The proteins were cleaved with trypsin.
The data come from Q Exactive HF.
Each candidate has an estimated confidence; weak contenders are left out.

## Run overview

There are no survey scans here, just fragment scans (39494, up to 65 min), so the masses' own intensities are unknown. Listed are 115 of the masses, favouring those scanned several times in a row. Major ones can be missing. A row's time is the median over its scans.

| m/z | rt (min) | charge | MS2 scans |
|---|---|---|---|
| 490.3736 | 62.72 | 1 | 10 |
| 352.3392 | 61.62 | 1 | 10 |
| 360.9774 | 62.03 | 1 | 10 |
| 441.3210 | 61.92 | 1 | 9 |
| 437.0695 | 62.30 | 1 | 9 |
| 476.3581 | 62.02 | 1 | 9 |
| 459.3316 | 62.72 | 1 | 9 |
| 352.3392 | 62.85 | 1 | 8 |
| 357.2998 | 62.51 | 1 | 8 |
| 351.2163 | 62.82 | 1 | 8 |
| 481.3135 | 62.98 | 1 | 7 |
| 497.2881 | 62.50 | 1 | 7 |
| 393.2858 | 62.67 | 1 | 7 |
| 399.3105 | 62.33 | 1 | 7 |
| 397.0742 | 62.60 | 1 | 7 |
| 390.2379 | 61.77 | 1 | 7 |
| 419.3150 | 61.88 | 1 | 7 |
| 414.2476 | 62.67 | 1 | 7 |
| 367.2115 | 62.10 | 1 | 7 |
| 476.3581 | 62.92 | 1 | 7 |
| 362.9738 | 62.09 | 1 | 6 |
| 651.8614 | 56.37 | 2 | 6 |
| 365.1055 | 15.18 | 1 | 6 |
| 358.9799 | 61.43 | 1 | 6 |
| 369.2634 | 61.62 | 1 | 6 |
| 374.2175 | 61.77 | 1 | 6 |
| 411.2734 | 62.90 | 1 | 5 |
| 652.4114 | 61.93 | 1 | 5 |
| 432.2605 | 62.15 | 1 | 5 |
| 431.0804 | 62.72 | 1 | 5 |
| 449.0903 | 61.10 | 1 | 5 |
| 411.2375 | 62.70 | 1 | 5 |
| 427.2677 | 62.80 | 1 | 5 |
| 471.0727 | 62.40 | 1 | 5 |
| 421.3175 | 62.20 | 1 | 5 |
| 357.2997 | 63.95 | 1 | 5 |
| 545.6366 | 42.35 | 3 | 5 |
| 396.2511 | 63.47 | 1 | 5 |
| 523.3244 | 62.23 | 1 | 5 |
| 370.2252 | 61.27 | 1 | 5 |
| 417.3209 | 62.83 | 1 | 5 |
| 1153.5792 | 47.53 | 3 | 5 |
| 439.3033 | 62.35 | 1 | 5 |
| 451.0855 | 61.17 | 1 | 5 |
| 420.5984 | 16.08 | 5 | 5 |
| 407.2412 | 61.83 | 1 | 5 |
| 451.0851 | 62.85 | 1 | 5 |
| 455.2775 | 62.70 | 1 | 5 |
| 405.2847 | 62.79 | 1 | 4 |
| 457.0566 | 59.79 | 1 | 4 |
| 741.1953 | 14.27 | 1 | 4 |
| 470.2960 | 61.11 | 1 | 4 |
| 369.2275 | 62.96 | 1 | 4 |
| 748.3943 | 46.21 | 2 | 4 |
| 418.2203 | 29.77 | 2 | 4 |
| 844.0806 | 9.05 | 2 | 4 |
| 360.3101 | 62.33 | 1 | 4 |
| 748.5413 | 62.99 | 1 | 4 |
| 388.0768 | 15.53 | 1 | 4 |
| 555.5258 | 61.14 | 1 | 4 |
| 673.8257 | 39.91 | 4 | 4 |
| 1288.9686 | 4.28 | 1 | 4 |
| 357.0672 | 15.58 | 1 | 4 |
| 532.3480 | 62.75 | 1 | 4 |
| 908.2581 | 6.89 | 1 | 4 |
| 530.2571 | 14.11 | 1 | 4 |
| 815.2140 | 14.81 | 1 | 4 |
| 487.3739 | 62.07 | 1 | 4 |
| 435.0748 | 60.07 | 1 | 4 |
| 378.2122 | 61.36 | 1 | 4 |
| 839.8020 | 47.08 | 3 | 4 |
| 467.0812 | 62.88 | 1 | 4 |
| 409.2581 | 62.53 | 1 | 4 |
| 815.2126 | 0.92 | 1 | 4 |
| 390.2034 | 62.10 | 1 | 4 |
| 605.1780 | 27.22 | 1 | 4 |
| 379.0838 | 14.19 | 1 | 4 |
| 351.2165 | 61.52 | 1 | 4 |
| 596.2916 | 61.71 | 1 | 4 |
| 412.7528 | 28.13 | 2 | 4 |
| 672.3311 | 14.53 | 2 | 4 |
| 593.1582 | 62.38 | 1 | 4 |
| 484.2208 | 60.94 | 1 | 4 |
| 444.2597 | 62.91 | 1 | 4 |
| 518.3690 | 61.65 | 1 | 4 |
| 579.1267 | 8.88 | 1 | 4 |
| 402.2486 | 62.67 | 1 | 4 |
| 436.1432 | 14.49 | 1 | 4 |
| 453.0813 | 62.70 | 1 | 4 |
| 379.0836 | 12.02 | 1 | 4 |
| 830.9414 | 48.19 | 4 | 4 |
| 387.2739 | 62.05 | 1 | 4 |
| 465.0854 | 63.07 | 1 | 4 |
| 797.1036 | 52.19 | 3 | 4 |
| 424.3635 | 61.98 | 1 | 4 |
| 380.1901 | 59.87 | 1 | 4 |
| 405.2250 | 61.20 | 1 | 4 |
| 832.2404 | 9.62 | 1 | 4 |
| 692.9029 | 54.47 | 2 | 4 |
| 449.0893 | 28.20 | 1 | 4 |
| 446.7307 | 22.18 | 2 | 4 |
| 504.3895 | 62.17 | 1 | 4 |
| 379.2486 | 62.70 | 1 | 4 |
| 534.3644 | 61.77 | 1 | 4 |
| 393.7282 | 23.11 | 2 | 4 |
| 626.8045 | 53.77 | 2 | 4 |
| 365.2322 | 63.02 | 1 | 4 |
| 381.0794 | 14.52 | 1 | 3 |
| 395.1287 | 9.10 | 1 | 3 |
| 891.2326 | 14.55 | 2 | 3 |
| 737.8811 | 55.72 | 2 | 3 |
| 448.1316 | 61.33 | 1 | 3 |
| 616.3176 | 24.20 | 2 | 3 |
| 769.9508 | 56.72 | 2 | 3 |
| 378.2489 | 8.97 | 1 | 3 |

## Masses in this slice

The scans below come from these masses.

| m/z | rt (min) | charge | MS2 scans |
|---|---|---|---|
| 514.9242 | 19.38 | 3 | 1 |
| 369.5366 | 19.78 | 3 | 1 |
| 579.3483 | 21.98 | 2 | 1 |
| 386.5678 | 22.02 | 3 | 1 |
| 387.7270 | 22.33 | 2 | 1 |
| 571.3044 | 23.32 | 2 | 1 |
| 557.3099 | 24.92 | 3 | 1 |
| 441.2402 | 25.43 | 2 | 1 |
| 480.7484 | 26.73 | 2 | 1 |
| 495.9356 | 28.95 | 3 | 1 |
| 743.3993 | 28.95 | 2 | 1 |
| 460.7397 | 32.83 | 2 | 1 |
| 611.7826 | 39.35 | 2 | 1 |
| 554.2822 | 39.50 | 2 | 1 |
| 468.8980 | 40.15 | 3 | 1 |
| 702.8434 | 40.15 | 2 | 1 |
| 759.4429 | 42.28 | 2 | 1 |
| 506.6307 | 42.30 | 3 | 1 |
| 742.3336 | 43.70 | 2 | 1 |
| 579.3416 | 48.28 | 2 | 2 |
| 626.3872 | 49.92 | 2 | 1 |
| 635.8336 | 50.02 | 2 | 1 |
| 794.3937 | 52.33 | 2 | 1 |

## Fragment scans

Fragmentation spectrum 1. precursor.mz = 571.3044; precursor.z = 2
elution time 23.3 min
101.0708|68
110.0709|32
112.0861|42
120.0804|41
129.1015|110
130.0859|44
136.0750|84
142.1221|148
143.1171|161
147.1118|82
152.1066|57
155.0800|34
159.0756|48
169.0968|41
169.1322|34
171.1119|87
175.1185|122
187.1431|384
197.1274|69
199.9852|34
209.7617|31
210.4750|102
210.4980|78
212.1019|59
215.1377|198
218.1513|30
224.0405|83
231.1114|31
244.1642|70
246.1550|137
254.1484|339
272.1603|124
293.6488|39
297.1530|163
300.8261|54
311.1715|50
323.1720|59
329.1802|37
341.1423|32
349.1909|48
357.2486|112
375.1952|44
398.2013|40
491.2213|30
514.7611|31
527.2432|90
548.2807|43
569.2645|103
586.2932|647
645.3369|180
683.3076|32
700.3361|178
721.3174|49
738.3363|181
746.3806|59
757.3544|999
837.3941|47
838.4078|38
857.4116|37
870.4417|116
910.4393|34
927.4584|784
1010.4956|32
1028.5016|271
Best candidate: ITGIGNPNEAR (secure)
What each peak is: R-NH3 immonium (112.0861), internal GI-CO (143.1171), internal TG (159.0756), internal GI (171.1119), y1 (175.1185), a2 (187.1431), b2-H2O (197.1274), internal NP (212.1019), b2 (215.1377), a3 (244.1642), y2 (246.1550), b3-H2O (254.1484), b3 (272.1603), y5^2 (293.6488), internal TGIG (329.1802), internal PNE (341.1423), y3 (375.1952), y10^2 (514.7611), y5-NH3 (569.2645), y5 (586.2932), y6-NH3 (683.3076), y6 (700.3361), y7 (757.3544), y8 (870.4417), y9-NH3 (910.4393), y9 (927.4584), y10-H2O (1010.4956), y10 (1028.5016)

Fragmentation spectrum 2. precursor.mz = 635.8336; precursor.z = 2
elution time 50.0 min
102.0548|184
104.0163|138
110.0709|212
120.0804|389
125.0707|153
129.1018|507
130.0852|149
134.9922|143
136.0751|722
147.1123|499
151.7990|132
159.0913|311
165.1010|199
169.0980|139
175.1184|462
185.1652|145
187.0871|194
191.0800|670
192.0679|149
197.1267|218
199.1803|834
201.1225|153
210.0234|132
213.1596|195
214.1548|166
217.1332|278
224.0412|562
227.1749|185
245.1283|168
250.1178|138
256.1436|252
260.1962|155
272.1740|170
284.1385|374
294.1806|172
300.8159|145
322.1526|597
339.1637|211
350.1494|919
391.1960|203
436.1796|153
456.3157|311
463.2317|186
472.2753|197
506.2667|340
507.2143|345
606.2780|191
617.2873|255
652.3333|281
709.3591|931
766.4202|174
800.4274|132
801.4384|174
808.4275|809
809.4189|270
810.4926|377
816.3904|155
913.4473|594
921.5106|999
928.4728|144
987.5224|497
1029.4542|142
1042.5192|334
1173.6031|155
Best candidate: YWLVGYSLGGR (favoured)
What each peak is: Y immonium (136.0751), W immonium (159.0913), y1 (175.1184), a2 (322.1526), b2 (350.1494), b3 (463.2317), y6 (652.3333), y7 (709.3591), y8 (808.4275), y9 (921.5106)

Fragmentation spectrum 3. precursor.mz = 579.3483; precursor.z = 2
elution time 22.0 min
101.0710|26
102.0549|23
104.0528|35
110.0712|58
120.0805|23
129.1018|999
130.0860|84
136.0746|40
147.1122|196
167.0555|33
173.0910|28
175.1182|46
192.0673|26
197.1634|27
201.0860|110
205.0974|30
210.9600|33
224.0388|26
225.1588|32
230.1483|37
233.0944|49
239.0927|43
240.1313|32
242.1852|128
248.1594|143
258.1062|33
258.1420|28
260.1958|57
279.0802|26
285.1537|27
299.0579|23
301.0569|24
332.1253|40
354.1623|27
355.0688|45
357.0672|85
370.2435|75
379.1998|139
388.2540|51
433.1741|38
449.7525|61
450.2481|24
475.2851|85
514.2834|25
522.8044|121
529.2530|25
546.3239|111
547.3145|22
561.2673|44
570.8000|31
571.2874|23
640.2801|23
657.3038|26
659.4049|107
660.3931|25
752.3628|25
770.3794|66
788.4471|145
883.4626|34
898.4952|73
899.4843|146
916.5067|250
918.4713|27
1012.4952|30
Best candidate: LKQELASGALK (secure)
What each peak is: Q immonium (101.0710), E immonium (102.0549), y1-H2O (129.1018), y1-NH3 (130.0860), y1 (147.1122), b2-NH3 (225.1588), b2 (242.1852), y2 (260.1958), b3 (370.2435), y4 (388.2540), b9^2 (449.7525), y9-NH3^2 (450.2481), y5 (475.2851), y10^2 (522.8044), y6 (546.3239), y7 (659.4049), y8 (788.4471), b9 (898.4952), y9-NH3 (899.4843), y9 (916.5067)

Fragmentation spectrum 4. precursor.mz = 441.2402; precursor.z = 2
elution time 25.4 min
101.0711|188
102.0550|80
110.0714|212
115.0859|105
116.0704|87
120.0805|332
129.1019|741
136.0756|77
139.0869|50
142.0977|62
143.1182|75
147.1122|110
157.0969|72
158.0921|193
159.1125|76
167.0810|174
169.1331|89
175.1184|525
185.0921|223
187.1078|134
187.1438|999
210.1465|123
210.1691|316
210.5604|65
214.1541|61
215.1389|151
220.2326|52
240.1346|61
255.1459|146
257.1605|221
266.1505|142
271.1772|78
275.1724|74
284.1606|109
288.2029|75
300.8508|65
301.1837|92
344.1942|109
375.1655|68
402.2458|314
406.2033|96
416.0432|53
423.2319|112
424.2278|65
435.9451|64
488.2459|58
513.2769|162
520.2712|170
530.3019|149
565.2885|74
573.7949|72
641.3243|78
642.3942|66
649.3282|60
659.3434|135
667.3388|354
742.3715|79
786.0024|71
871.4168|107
Best candidate: TLFSGTQK (probable)
What each peak is: Q immonium (101.0711), F immonium (120.0805), y1-H2O (129.1019), y1 (147.1122), a2 (187.1438), b2 (215.1389), y2-H2O (257.1605), y2 (275.1724), b3-H2O (344.1942), b5-H2O (488.2459), y5 (520.2712), y6-H2O (649.3282), y6 (667.3388)

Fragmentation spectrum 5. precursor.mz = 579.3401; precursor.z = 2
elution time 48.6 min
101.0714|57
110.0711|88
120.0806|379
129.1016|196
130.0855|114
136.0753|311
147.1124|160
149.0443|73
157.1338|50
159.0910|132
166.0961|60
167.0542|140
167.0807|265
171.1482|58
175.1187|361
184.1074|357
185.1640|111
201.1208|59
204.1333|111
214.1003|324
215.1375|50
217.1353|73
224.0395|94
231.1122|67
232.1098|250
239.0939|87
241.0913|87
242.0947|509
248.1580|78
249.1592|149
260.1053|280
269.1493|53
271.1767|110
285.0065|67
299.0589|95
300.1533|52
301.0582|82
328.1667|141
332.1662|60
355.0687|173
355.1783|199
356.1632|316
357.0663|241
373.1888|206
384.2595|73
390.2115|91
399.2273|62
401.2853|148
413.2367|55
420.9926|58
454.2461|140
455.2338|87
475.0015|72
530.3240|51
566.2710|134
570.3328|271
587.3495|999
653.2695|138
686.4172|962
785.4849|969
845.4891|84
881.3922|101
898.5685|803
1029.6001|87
Best candidate: QMIVVGELLR (secure)
What each peak is: a1 (101.0714), y1 (175.1187), a2 (232.1098), b2-H2O (242.0947), b2 (260.1053), y2-NH3 (271.1767), internal GEL (300.1533), b3-H2O (355.1783), b3-NH3 (356.1632), b3 (373.1888), y3-NH3 (384.2595), y3 (401.2853), internal GELL (413.2367), b4-H2O (454.2461), b4-NH3 (455.2338), y4 (530.3240), p-H2O^2 (570.3328), y5 (587.3495), y6 (686.4172), y7 (785.4849), y8 (898.5685), y9 (1029.6001)

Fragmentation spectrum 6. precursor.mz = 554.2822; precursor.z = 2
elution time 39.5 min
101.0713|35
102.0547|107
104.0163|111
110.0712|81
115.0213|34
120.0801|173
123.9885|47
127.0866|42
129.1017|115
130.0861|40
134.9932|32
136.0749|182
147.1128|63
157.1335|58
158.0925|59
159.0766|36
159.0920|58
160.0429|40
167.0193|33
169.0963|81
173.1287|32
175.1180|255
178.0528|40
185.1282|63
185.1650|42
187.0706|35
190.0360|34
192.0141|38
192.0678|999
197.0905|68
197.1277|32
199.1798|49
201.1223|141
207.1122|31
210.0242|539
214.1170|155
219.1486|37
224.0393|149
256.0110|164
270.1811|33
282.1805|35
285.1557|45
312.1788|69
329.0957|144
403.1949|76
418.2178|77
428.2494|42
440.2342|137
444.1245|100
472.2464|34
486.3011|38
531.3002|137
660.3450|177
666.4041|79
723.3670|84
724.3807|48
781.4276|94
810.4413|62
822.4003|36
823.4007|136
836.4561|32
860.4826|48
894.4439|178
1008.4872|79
Best candidate: VNAYELGWR (secure)
What each peak is: E immonium (102.0547), Y immonium (136.0749), y1-NH3 (158.0925), W immonium (159.0920), y1 (175.1180), b2-NH3 (197.0905), b2 (214.1170), b3 (285.1557), y3 (418.2178), y4 (531.3002), y5 (660.3450), y6 (823.4007), y7 (894.4439), y8 (1008.4872)

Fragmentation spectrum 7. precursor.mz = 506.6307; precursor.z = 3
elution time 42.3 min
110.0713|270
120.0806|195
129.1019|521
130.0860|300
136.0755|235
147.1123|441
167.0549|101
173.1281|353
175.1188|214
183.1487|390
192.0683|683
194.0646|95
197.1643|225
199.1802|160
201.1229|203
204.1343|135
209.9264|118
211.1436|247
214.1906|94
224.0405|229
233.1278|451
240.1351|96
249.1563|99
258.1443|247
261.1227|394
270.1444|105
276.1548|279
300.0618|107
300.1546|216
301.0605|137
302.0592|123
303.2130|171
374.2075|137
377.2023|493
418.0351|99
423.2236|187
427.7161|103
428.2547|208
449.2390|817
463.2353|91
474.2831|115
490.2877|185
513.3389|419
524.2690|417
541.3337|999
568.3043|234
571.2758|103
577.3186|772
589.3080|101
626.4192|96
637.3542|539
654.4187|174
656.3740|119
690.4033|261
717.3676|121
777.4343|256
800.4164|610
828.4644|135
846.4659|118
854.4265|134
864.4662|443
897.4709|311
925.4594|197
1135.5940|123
Best candidate: KIDAIISSLSITEK (secure)
What each peak is: y1-H2O (129.1019), y1-NH3 (130.0860), y1 (147.1123), a2 (214.1906), y2-H2O (258.1443), y2 (276.1548), internal IDA (300.1546), y3 (377.2023), b4 (428.2547), y4 (490.2877), a5 (513.3389), b5 (541.3337), y5 (577.3186), a6 (626.4192), b6 (654.4187), y6 (690.4033), y7 (777.4343), y8 (864.4662)
Likely interfering peptide: LPYITFEK (2+), giving b2 (211.1436), b3 (374.2075), y3 (423.2236), y4 (524.2690), y5 (637.3542), y6 (800.4164), y7 (897.4709)

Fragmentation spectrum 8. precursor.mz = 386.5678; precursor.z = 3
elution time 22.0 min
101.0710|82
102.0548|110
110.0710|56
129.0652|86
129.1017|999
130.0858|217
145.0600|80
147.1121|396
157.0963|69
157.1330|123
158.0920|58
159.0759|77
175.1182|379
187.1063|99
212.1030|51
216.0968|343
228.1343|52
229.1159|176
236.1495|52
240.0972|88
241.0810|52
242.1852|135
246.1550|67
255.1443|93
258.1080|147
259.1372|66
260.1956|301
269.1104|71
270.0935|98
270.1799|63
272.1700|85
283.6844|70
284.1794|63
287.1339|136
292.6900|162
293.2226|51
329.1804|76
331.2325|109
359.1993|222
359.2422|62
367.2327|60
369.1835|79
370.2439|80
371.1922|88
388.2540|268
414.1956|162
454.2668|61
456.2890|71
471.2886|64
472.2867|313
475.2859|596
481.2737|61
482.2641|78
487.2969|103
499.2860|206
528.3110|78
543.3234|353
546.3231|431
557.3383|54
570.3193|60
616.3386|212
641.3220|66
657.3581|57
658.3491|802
Same neutral mass as scan 3, in a different charge state and at about the same time. Shared peaks include that scan's b2, b3, y1, y2, y4, y5 and y6.
Best candidate: LKQELASGALK (secure)
What each peak is: Q immonium (101.0710), E immonium (102.0548), y1-H2O (129.1017), y1-NH3 (130.0858), y1 (147.1121), internal ASG (216.0968), b2 (242.1852), y2 (260.1956), internal ASGA (287.1339), internal LASG (329.1804), y3 (331.2325), b3 (370.2439), internal QEL (371.1922), y4 (388.2540), a4 (471.2886), y5 (475.2859), b4-H2O (481.2737), b4-NH3 (482.2641), b4 (499.2860), y6-H2O (528.3110), y6 (546.3231)

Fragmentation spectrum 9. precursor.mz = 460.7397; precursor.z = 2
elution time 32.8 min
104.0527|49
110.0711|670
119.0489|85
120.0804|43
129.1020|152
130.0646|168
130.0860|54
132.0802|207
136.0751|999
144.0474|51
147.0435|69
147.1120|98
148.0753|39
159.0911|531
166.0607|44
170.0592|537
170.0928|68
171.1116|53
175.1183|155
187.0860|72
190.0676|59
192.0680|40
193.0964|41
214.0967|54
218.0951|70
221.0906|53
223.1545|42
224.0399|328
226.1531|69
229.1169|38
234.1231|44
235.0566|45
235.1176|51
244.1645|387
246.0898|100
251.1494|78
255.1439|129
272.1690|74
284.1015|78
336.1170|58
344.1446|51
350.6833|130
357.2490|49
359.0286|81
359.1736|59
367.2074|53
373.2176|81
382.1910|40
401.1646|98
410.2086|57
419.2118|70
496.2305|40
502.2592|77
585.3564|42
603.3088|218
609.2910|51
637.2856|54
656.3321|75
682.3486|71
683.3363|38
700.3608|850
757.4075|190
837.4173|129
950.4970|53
Best candidate: YGDIDLPK (secure)
What each peak is: y1-H2O (129.1020), y1-NH3 (130.0860), Y immonium (136.0751), y1 (147.1120), a2 (193.0964), b2 (221.0906), y2-H2O (226.1531), y2 (244.1645), b3 (336.1170), internal DID (344.1446), y3 (357.2490), internal GDID (401.1646), y5 (585.3564), y7 (757.4075)
Likely interfering peptide: WNMLHPTETPR (3+), giving y1 (175.1183), y2 (272.1690), y3 (373.2176), y4 (502.2592), y5 (603.3088), y6 (700.3608), y7 (837.4173), y8 (950.4970)

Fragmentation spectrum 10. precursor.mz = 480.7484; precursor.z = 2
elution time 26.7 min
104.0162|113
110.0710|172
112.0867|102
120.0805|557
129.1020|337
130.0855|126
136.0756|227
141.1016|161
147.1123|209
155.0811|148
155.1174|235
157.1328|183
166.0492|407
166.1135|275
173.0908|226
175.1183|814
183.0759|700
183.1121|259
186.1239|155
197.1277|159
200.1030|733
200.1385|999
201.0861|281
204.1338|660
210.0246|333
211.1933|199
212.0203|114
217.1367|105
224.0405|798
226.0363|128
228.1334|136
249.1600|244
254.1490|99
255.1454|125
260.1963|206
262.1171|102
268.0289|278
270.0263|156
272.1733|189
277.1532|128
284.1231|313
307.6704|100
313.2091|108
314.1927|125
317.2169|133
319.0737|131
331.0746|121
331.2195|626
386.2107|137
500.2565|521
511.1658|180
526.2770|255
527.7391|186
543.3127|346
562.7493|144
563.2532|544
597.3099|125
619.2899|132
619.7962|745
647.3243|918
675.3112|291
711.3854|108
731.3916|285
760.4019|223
Best candidate: EAIFNNPR (secure)
What each peak is: R-NH3 immonium (112.0867), F immonium (120.0805), a2 (173.0908), y1 (175.1183), b2-H2O (183.0759), b2 (201.0861), y2-NH3 (255.1454), y2 (272.1733), y3 (386.2107), y4 (500.2565), y5 (647.3243), y6 (760.4019)

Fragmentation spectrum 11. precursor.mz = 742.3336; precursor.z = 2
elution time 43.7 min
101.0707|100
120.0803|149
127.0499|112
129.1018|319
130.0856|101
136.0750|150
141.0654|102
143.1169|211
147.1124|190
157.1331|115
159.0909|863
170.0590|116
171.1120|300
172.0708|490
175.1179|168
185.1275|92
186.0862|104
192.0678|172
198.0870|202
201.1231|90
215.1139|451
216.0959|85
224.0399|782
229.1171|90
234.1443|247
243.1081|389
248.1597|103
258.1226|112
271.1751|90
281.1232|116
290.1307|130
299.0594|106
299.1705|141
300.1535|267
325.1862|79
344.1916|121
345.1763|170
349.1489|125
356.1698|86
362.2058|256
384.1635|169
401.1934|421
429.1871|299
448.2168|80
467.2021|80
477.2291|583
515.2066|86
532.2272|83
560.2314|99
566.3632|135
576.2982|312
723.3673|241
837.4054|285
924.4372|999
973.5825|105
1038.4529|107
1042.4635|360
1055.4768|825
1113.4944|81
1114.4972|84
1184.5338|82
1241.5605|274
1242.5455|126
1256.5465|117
Best candidate: GGGAWMSNFVDQSK (secure)
What each peak is: Q immonium (101.0707), F immonium (120.0803), y1-H2O (129.1018), y1-NH3 (130.0856), y1 (147.1124), W immonium (159.0909), b3 (172.0708), internal GGA (186.0862), internal QS-H2O (198.0870), a4 (215.1139), internal QS (216.0959), y2 (234.1443), b4 (243.1081), internal AW (258.1226), y3-H2O (344.1916), y3-NH3 (345.1763), internal SNF (349.1489), y3 (362.2058), a5 (401.1934), b5 (429.1871), internal SNFV (448.2168), y4 (477.2291), b6 (560.2314), y5 (576.2982), y6 (723.3673), y7 (837.4054), y8 (924.4372), y9-NH3 (1038.4529), y9 (1055.4768), y10 (1241.5605)

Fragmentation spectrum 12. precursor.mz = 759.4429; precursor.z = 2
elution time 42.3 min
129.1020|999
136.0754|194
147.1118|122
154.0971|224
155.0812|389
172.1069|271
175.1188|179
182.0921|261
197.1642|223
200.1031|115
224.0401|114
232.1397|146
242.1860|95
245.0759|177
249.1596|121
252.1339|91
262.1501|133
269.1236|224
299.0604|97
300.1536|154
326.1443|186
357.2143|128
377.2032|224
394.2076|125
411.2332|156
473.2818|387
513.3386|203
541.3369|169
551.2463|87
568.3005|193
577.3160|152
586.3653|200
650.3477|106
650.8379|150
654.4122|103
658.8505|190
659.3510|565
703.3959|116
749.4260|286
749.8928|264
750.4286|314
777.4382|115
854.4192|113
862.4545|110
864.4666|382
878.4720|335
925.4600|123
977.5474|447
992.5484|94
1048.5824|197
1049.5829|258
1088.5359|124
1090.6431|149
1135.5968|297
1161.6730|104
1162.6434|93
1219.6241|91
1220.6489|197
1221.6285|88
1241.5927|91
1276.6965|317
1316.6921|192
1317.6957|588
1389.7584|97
Same neutral mass as scan 7, at another charge and at about the same time. The peaks in common include scan 7's b5, b6, y1, y3, y5, y7 and y8.
Best candidate: KIDAIISSLSITEK (secure)
What each peak is: y1-H2O (129.1020), y1 (147.1118), b2 (242.1860), internal IDA (300.1536), b3 (357.2143), y3 (377.2032), a5 (513.3386), b5 (541.3369), y5 (577.3160), b6 (654.4122), p-H2O^2 (750.4286), y7 (777.4382), y8 (864.4666), y9 (977.5474), y10 (1090.6431), y11 (1161.6730), y12 (1276.6965), y13 (1389.7584)

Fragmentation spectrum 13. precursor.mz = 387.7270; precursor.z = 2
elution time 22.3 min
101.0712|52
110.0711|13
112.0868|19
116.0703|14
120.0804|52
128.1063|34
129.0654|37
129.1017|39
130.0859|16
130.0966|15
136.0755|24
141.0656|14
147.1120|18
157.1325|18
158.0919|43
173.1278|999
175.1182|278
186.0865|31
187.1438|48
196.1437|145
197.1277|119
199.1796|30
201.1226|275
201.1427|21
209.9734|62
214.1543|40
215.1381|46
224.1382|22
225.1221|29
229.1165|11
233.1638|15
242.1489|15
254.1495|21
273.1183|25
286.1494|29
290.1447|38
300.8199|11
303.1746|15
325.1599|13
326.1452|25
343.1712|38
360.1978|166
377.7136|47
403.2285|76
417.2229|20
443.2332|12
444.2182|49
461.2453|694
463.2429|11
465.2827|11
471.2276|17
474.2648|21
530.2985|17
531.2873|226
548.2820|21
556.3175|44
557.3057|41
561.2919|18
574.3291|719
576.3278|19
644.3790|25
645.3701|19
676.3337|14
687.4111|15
Best candidate: SLITGQR (secure)
What each peak is: Q immonium (101.0712), R-NH3 immonium (112.0868), y1-NH3 (158.0919), a2 (173.1278), y1 (175.1182), internal GQ (186.0865), internal IT-CO (187.1438), internal IT-H2O (197.1277), b2 (201.1226), internal IT (215.1381), y2-NH3 (286.1494), y2 (303.1746), y3-NH3 (343.1712), y3 (360.1978), y4-H2O (443.2332), y4-NH3 (444.2182), y4 (461.2453), y5-H2O (556.3175), y5-NH3 (557.3057), y5 (574.3291), y6 (687.4111)

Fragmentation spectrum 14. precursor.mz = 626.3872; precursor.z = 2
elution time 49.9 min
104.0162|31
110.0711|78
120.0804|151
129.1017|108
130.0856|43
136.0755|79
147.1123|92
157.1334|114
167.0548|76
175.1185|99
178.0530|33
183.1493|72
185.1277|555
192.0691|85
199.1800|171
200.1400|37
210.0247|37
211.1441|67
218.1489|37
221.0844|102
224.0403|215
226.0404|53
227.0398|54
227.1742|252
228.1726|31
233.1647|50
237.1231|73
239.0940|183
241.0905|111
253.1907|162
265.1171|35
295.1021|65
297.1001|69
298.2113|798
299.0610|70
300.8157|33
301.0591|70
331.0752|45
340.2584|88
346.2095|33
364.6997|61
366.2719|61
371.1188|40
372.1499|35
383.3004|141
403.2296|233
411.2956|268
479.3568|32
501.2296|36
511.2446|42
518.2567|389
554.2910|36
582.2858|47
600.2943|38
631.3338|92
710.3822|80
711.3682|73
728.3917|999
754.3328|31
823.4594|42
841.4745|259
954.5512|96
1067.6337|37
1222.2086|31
Best candidate: LLALAVEPLQGK (uncertain)
What each peak is: y1-H2O (129.1017), y1-NH3 (130.0856), y1 (147.1123), a2 (199.1800), b2 (227.1742), b3 (298.2113), a4 (383.3004), b4 (411.2956), y8-H2O (823.4594), y8 (841.4745), y9 (954.5512)

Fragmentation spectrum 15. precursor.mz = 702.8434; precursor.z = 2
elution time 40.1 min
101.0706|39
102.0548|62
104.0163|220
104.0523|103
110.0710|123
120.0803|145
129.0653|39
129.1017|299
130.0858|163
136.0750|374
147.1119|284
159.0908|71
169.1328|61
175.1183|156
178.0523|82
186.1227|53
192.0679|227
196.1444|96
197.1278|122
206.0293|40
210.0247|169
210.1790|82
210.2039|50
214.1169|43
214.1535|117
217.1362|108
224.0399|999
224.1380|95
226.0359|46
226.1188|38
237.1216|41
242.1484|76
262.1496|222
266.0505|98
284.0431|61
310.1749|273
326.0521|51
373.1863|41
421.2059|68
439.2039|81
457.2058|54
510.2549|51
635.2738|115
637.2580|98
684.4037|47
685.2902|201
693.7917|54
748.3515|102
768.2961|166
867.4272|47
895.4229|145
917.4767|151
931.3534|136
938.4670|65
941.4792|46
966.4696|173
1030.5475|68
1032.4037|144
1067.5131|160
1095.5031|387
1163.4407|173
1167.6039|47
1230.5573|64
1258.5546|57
Best candidate: TFRDDLFAEYK (secure)
What each peak is: E immonium (102.0548), F immonium (120.0803), y1-H2O (129.1017), y1-NH3 (130.0858), Y immonium (136.0750), y1 (147.1119), y2 (310.1749), y3-H2O (421.2059), b7-H2O^2 (439.2039), y4 (510.2549), b5 (635.2738), b6 (748.3515), y7-H2O (867.4272), b7 (895.4229), a8 (938.4670), b8 (966.4696), a9 (1067.5131), b9 (1095.5031), b10 (1258.5546)
Likely interfering peptide: QLMTYMMEDSR (2+), giving y1 (175.1183), b2 (242.1484), y2 (262.1496), b3 (373.1863), y5 (637.2580), y6 (768.2961), y7 (931.3534), y8 (1032.4037), y9 (1163.4407)

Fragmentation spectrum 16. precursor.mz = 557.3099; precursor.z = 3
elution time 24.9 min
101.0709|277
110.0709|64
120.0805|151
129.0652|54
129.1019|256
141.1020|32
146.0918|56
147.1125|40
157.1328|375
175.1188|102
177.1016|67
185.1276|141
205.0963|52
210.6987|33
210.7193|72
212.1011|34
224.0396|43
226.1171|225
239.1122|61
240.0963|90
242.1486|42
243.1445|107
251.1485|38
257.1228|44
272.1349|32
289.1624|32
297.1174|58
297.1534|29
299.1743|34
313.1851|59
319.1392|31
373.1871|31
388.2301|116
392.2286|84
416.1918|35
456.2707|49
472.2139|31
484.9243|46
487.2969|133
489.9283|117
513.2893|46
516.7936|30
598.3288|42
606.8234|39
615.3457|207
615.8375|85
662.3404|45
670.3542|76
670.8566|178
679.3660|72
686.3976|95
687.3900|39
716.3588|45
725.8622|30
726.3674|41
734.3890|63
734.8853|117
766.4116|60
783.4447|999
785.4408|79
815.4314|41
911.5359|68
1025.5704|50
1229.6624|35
Best candidate: ALQQGFNKPAQVVNR (secure)
What each peak is: Q immonium (101.0709), F immonium (120.0805), a2 (157.1328), y1 (175.1188), internal GF-CO (177.1016), b2 (185.1276), internal GF (205.0963), internal LQ (242.1486), internal NK (243.1445), internal QQ (257.1228), y2-NH3 (272.1349), y2 (289.1624), internal PAQ (297.1534), b3 (313.1851), internal GFN (319.1392), y3 (388.2301), y7^2 (392.2286), y8^2 (456.2707), y4 (487.2969), y9^2 (513.2893), y5-NH3 (598.3288), y11-NH3^2 (606.8234), y5 (615.3457), y12-NH3^2 (670.8566), y12^2 (679.3660), y6 (686.3976), y13-NH3^2 (734.8853), y7-NH3 (766.4116), y7 (783.4447), y8 (911.5359), y9 (1025.5704), y11 (1229.6624)

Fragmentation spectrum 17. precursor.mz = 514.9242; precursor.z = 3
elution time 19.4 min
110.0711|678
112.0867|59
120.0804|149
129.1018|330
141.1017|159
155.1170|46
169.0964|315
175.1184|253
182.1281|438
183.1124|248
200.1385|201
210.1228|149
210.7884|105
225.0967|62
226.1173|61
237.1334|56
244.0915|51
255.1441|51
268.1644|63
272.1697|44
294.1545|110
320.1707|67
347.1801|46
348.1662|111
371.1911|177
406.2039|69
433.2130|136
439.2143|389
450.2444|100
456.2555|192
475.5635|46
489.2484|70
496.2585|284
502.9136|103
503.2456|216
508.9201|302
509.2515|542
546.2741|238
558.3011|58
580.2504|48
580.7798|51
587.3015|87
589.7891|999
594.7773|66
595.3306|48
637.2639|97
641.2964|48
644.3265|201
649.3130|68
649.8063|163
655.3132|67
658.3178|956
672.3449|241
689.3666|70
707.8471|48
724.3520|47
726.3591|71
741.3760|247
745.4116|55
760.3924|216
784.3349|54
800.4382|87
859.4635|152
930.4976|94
Best candidate: QVHSNSFMRPSPR (secure)
What each peak is: H immonium (110.0711), R-NH3 immonium (112.0867), F immonium (120.0804), y1 (175.1184), a2 (200.1385), b2-H2O (210.1228), internal HS (225.0967), internal VH (237.1334), y2-NH3 (255.1441), y2 (272.1697), b3-H2O (347.1801), b3-NH3 (348.1662), y11^3 (439.2143), y4 (456.2555), y8^2 (489.2484), p-H2O^3 (508.9201), p-NH3^3 (509.2515), y9^2 (546.2741), y10-H2O^2 (580.7798), y10^2 (589.7891), y5-NH3 (595.3306), y11-H2O^2 (649.3130), y11-NH3^2 (649.8063), y11^2 (658.3178), y12^2 (707.8471)

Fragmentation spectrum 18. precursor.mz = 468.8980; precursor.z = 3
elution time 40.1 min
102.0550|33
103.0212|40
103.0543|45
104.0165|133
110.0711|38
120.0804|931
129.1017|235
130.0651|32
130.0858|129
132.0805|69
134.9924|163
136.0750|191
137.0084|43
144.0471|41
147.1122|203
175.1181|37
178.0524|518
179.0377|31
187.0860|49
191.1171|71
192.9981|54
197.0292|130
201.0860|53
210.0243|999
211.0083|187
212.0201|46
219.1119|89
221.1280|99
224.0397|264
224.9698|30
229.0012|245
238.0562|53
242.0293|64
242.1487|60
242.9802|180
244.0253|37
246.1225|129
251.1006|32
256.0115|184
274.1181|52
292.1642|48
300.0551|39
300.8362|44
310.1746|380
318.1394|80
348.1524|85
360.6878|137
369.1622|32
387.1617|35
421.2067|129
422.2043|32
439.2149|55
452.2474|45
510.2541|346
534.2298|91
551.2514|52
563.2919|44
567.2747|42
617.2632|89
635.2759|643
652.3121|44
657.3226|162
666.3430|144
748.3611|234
Same neutral mass as scan 15, at another charge and at about the same time. Recurring here: scan 15's b5, b6, y1, y2 and y4.
Best candidate: TFRDDLFAEYK (secure)
What each peak is: E immonium (102.0550), F immonium (120.0804), y1-H2O (129.1017), y1-NH3 (130.0858), Y immonium (136.0750), y1 (147.1122), internal FA-CO (191.1171), internal AE (201.0860), internal FA (219.1119), a2 (221.1280), y2-H2O (292.1642), y2 (310.1746), b5^2 (318.1394), internal FAE (348.1524), internal RDD (387.1617), y3-H2O (421.2067), y3 (439.2149), y4 (510.2541), internal FRDD (534.2298), b5-H2O (617.2632), b5 (635.2759), y10^2 (652.3121), y5 (657.3226), b6 (748.3611)

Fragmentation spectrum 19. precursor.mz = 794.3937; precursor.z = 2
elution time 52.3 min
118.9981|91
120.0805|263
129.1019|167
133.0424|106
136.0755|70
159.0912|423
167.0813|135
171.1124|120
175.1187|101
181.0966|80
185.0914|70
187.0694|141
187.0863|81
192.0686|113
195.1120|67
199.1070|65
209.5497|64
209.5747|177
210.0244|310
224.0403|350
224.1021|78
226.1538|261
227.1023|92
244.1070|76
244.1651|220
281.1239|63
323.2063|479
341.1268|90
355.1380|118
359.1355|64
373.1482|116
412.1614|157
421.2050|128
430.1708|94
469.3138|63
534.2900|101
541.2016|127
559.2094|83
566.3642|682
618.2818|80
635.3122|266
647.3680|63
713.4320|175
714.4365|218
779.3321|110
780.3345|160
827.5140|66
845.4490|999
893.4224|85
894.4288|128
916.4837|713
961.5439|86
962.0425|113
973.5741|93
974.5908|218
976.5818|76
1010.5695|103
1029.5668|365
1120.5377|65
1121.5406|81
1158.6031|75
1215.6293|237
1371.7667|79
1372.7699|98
Best candidate: EGWGEIAPLPEFSR (secure)
What each peak is: F immonium (120.0805), W immonium (159.0912), y1 (175.1187), b2 (187.0694), internal PE-CO (199.1070), internal PE (227.1023), internal GW (244.1070), b3-H2O (355.1380), b3 (373.1482), b4-H2O (412.1614), b4 (430.1708), b5-H2O (541.2016), b5 (559.2094), y5-NH3 (618.2818), y5 (635.3122), y7 (845.4490), y8 (916.4837), y9 (1029.5668), y10 (1158.6031), y11 (1215.6293)

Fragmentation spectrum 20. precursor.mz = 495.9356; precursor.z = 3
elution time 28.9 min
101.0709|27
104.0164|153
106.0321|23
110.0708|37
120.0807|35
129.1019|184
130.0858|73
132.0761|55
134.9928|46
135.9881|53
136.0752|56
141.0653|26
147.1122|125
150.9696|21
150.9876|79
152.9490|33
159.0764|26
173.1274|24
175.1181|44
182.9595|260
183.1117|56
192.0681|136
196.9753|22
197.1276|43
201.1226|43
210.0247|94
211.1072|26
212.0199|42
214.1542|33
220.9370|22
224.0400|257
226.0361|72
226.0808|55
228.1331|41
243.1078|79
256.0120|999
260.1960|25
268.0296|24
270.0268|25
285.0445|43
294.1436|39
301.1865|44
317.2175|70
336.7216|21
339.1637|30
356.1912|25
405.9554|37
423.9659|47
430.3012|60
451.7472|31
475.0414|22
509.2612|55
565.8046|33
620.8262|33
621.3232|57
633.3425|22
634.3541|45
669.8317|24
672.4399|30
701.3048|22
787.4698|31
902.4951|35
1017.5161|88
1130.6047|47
Best candidate: INQLDDDNKLGLK (secure)
What each peak is: Q immonium (101.0709), y1-H2O (129.1019), y1-NH3 (130.0858), y1 (147.1122), b2-NH3 (211.1072), b2 (228.1331), y2 (260.1960), y3 (317.2175), y6^2 (336.7216), b3-NH3 (339.1637), b3 (356.1912), y4 (430.3012), y8^2 (451.7472), y9^2 (509.2612), y10^2 (565.8046), y11-H2O^2 (620.8262), y11-NH3^2 (621.3232), y6 (672.4399), y7 (787.4698), y8 (902.4951), y9 (1017.5161), y10 (1130.6047)

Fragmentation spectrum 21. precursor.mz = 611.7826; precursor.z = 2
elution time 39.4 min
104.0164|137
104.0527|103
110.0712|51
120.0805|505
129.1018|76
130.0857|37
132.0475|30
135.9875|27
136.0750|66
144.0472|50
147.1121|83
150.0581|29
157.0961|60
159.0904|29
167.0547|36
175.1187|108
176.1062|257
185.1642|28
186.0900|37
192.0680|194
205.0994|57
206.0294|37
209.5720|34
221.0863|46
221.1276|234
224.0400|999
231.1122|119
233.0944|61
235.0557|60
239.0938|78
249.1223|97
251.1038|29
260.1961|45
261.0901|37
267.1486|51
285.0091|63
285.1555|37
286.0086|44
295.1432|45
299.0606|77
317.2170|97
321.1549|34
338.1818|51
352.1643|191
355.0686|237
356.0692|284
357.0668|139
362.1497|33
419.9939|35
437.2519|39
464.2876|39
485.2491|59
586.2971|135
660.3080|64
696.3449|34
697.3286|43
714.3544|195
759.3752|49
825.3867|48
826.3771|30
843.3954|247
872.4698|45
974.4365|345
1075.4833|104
Best candidate: FTMEQTFYR (secure)
What each peak is: M immonium (104.0527), F immonium (120.0805), Y immonium (136.0750), y1 (175.1187), internal TM-CO (205.0994), a2 (221.1276), b2-H2O (231.1122), internal TM (233.0944), b2 (249.1223), internal ME (261.0901), y2-NH3 (321.1549), y2 (338.1818), a3 (352.1643), b3-H2O (362.1497), y3 (485.2491), y4 (586.2971), y5-H2O (696.3449), y5-NH3 (697.3286), y5 (714.3544), y6-H2O (825.3867), y6-NH3 (826.3771), y6 (843.3954), y7 (974.4365), y8 (1075.4833)

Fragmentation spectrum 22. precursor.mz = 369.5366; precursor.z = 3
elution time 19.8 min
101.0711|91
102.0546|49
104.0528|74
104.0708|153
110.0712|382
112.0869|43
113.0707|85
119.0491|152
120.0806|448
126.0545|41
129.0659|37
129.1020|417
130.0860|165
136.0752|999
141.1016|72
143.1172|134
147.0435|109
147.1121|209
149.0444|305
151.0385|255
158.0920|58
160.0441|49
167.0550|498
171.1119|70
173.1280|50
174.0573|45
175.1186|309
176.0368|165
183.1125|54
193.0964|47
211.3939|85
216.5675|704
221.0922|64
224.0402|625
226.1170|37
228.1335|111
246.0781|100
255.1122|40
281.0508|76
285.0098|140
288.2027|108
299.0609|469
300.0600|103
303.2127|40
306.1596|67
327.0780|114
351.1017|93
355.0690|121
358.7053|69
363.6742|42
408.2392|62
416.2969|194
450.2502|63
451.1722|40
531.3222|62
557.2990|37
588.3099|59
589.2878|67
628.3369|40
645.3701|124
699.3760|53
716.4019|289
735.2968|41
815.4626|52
Best candidate: YGAVANDIRK (secure)
What each peak is: R-NH3 immonium (112.0869), y1-H2O (129.1020), y1-NH3 (130.0860), Y immonium (136.0752), y1 (147.1121), a2 (193.0964), b2 (221.0922), internal GAV (228.1335), y2 (303.2127), y6^2 (358.7053), y7^2 (408.2392), y3 (416.2969), y4 (531.3222), y5-NH3 (628.3369), y5 (645.3701), y6-NH3 (699.3760), y6 (716.4019), y7 (815.4626)

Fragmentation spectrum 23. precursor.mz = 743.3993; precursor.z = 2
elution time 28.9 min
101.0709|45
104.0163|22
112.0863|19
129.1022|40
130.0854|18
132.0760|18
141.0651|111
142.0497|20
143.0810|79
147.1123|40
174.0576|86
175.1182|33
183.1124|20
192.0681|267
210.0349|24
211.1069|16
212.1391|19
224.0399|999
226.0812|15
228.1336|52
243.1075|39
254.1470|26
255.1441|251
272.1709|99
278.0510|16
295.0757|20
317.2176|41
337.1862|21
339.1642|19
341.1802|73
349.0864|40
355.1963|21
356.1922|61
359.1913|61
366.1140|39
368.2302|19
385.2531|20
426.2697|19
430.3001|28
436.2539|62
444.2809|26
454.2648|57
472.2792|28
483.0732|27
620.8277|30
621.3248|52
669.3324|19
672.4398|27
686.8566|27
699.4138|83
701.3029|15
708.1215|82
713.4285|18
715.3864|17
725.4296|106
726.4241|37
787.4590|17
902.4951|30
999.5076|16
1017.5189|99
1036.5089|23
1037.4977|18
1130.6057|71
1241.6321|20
Same neutral mass as scan 20, in a different charge state and at about the same time. Shared peaks include that scan's y1, y3, y4, y6, y7, y8, y9 and y10.
Best candidate: INQLDDDNKLGLK (secure)
What each peak is: Q immonium (101.0709), y1-H2O (129.1022), y1-NH3 (130.0854), y1 (147.1123), b2-NH3 (211.1069), b2 (228.1336), y3 (317.2176), b3-NH3 (339.1642), b3 (356.1922), y4 (430.3001), y11-H2O^2 (620.8277), y11-NH3^2 (621.3248), y6 (672.4398), y12^2 (686.8566), y7 (787.4590), y8 (902.4951), y9-H2O (999.5076), y9 (1017.5189), y10 (1130.6057), y11-NH3 (1241.6321)

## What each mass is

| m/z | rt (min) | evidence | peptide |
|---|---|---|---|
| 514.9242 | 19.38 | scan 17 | QVHSNSFMRPSPR |
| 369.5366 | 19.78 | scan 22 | YGAVANDIRK |
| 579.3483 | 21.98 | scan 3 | LKQELASGALK |
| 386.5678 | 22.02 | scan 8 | LKQELASGALK |
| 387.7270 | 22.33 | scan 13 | SLITGQR |
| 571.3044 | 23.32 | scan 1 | ITGIGNPNEAR |
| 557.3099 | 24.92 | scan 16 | ALQQGFNKPAQVVNR |
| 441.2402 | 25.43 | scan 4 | TLFSGTQK |
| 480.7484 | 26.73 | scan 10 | EAIFNNPR |
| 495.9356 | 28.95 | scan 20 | INQLDDDNKLGLK |
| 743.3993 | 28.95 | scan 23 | INQLDDDNKLGLK |
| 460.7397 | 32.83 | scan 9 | YGDIDLPK |
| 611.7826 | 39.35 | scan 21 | FTMEQTFYR |
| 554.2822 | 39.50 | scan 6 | VNAYELGWR |
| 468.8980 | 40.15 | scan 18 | TFRDDLFAEYK |
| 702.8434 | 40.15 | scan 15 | TFRDDLFAEYK |
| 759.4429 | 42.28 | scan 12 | KIDAIISSLSITEK |
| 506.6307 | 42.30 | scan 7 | KIDAIISSLSITEK |
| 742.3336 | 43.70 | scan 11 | GGGAWMSNFVDQSK |
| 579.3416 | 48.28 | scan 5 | QMIVVGELLR |
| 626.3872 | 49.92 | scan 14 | LLALAVEPLQGK (only a guess) |
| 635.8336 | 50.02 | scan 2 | YWLVGYSLGGR (uncertain) |
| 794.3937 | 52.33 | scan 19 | EGWGEIAPLPEFSR |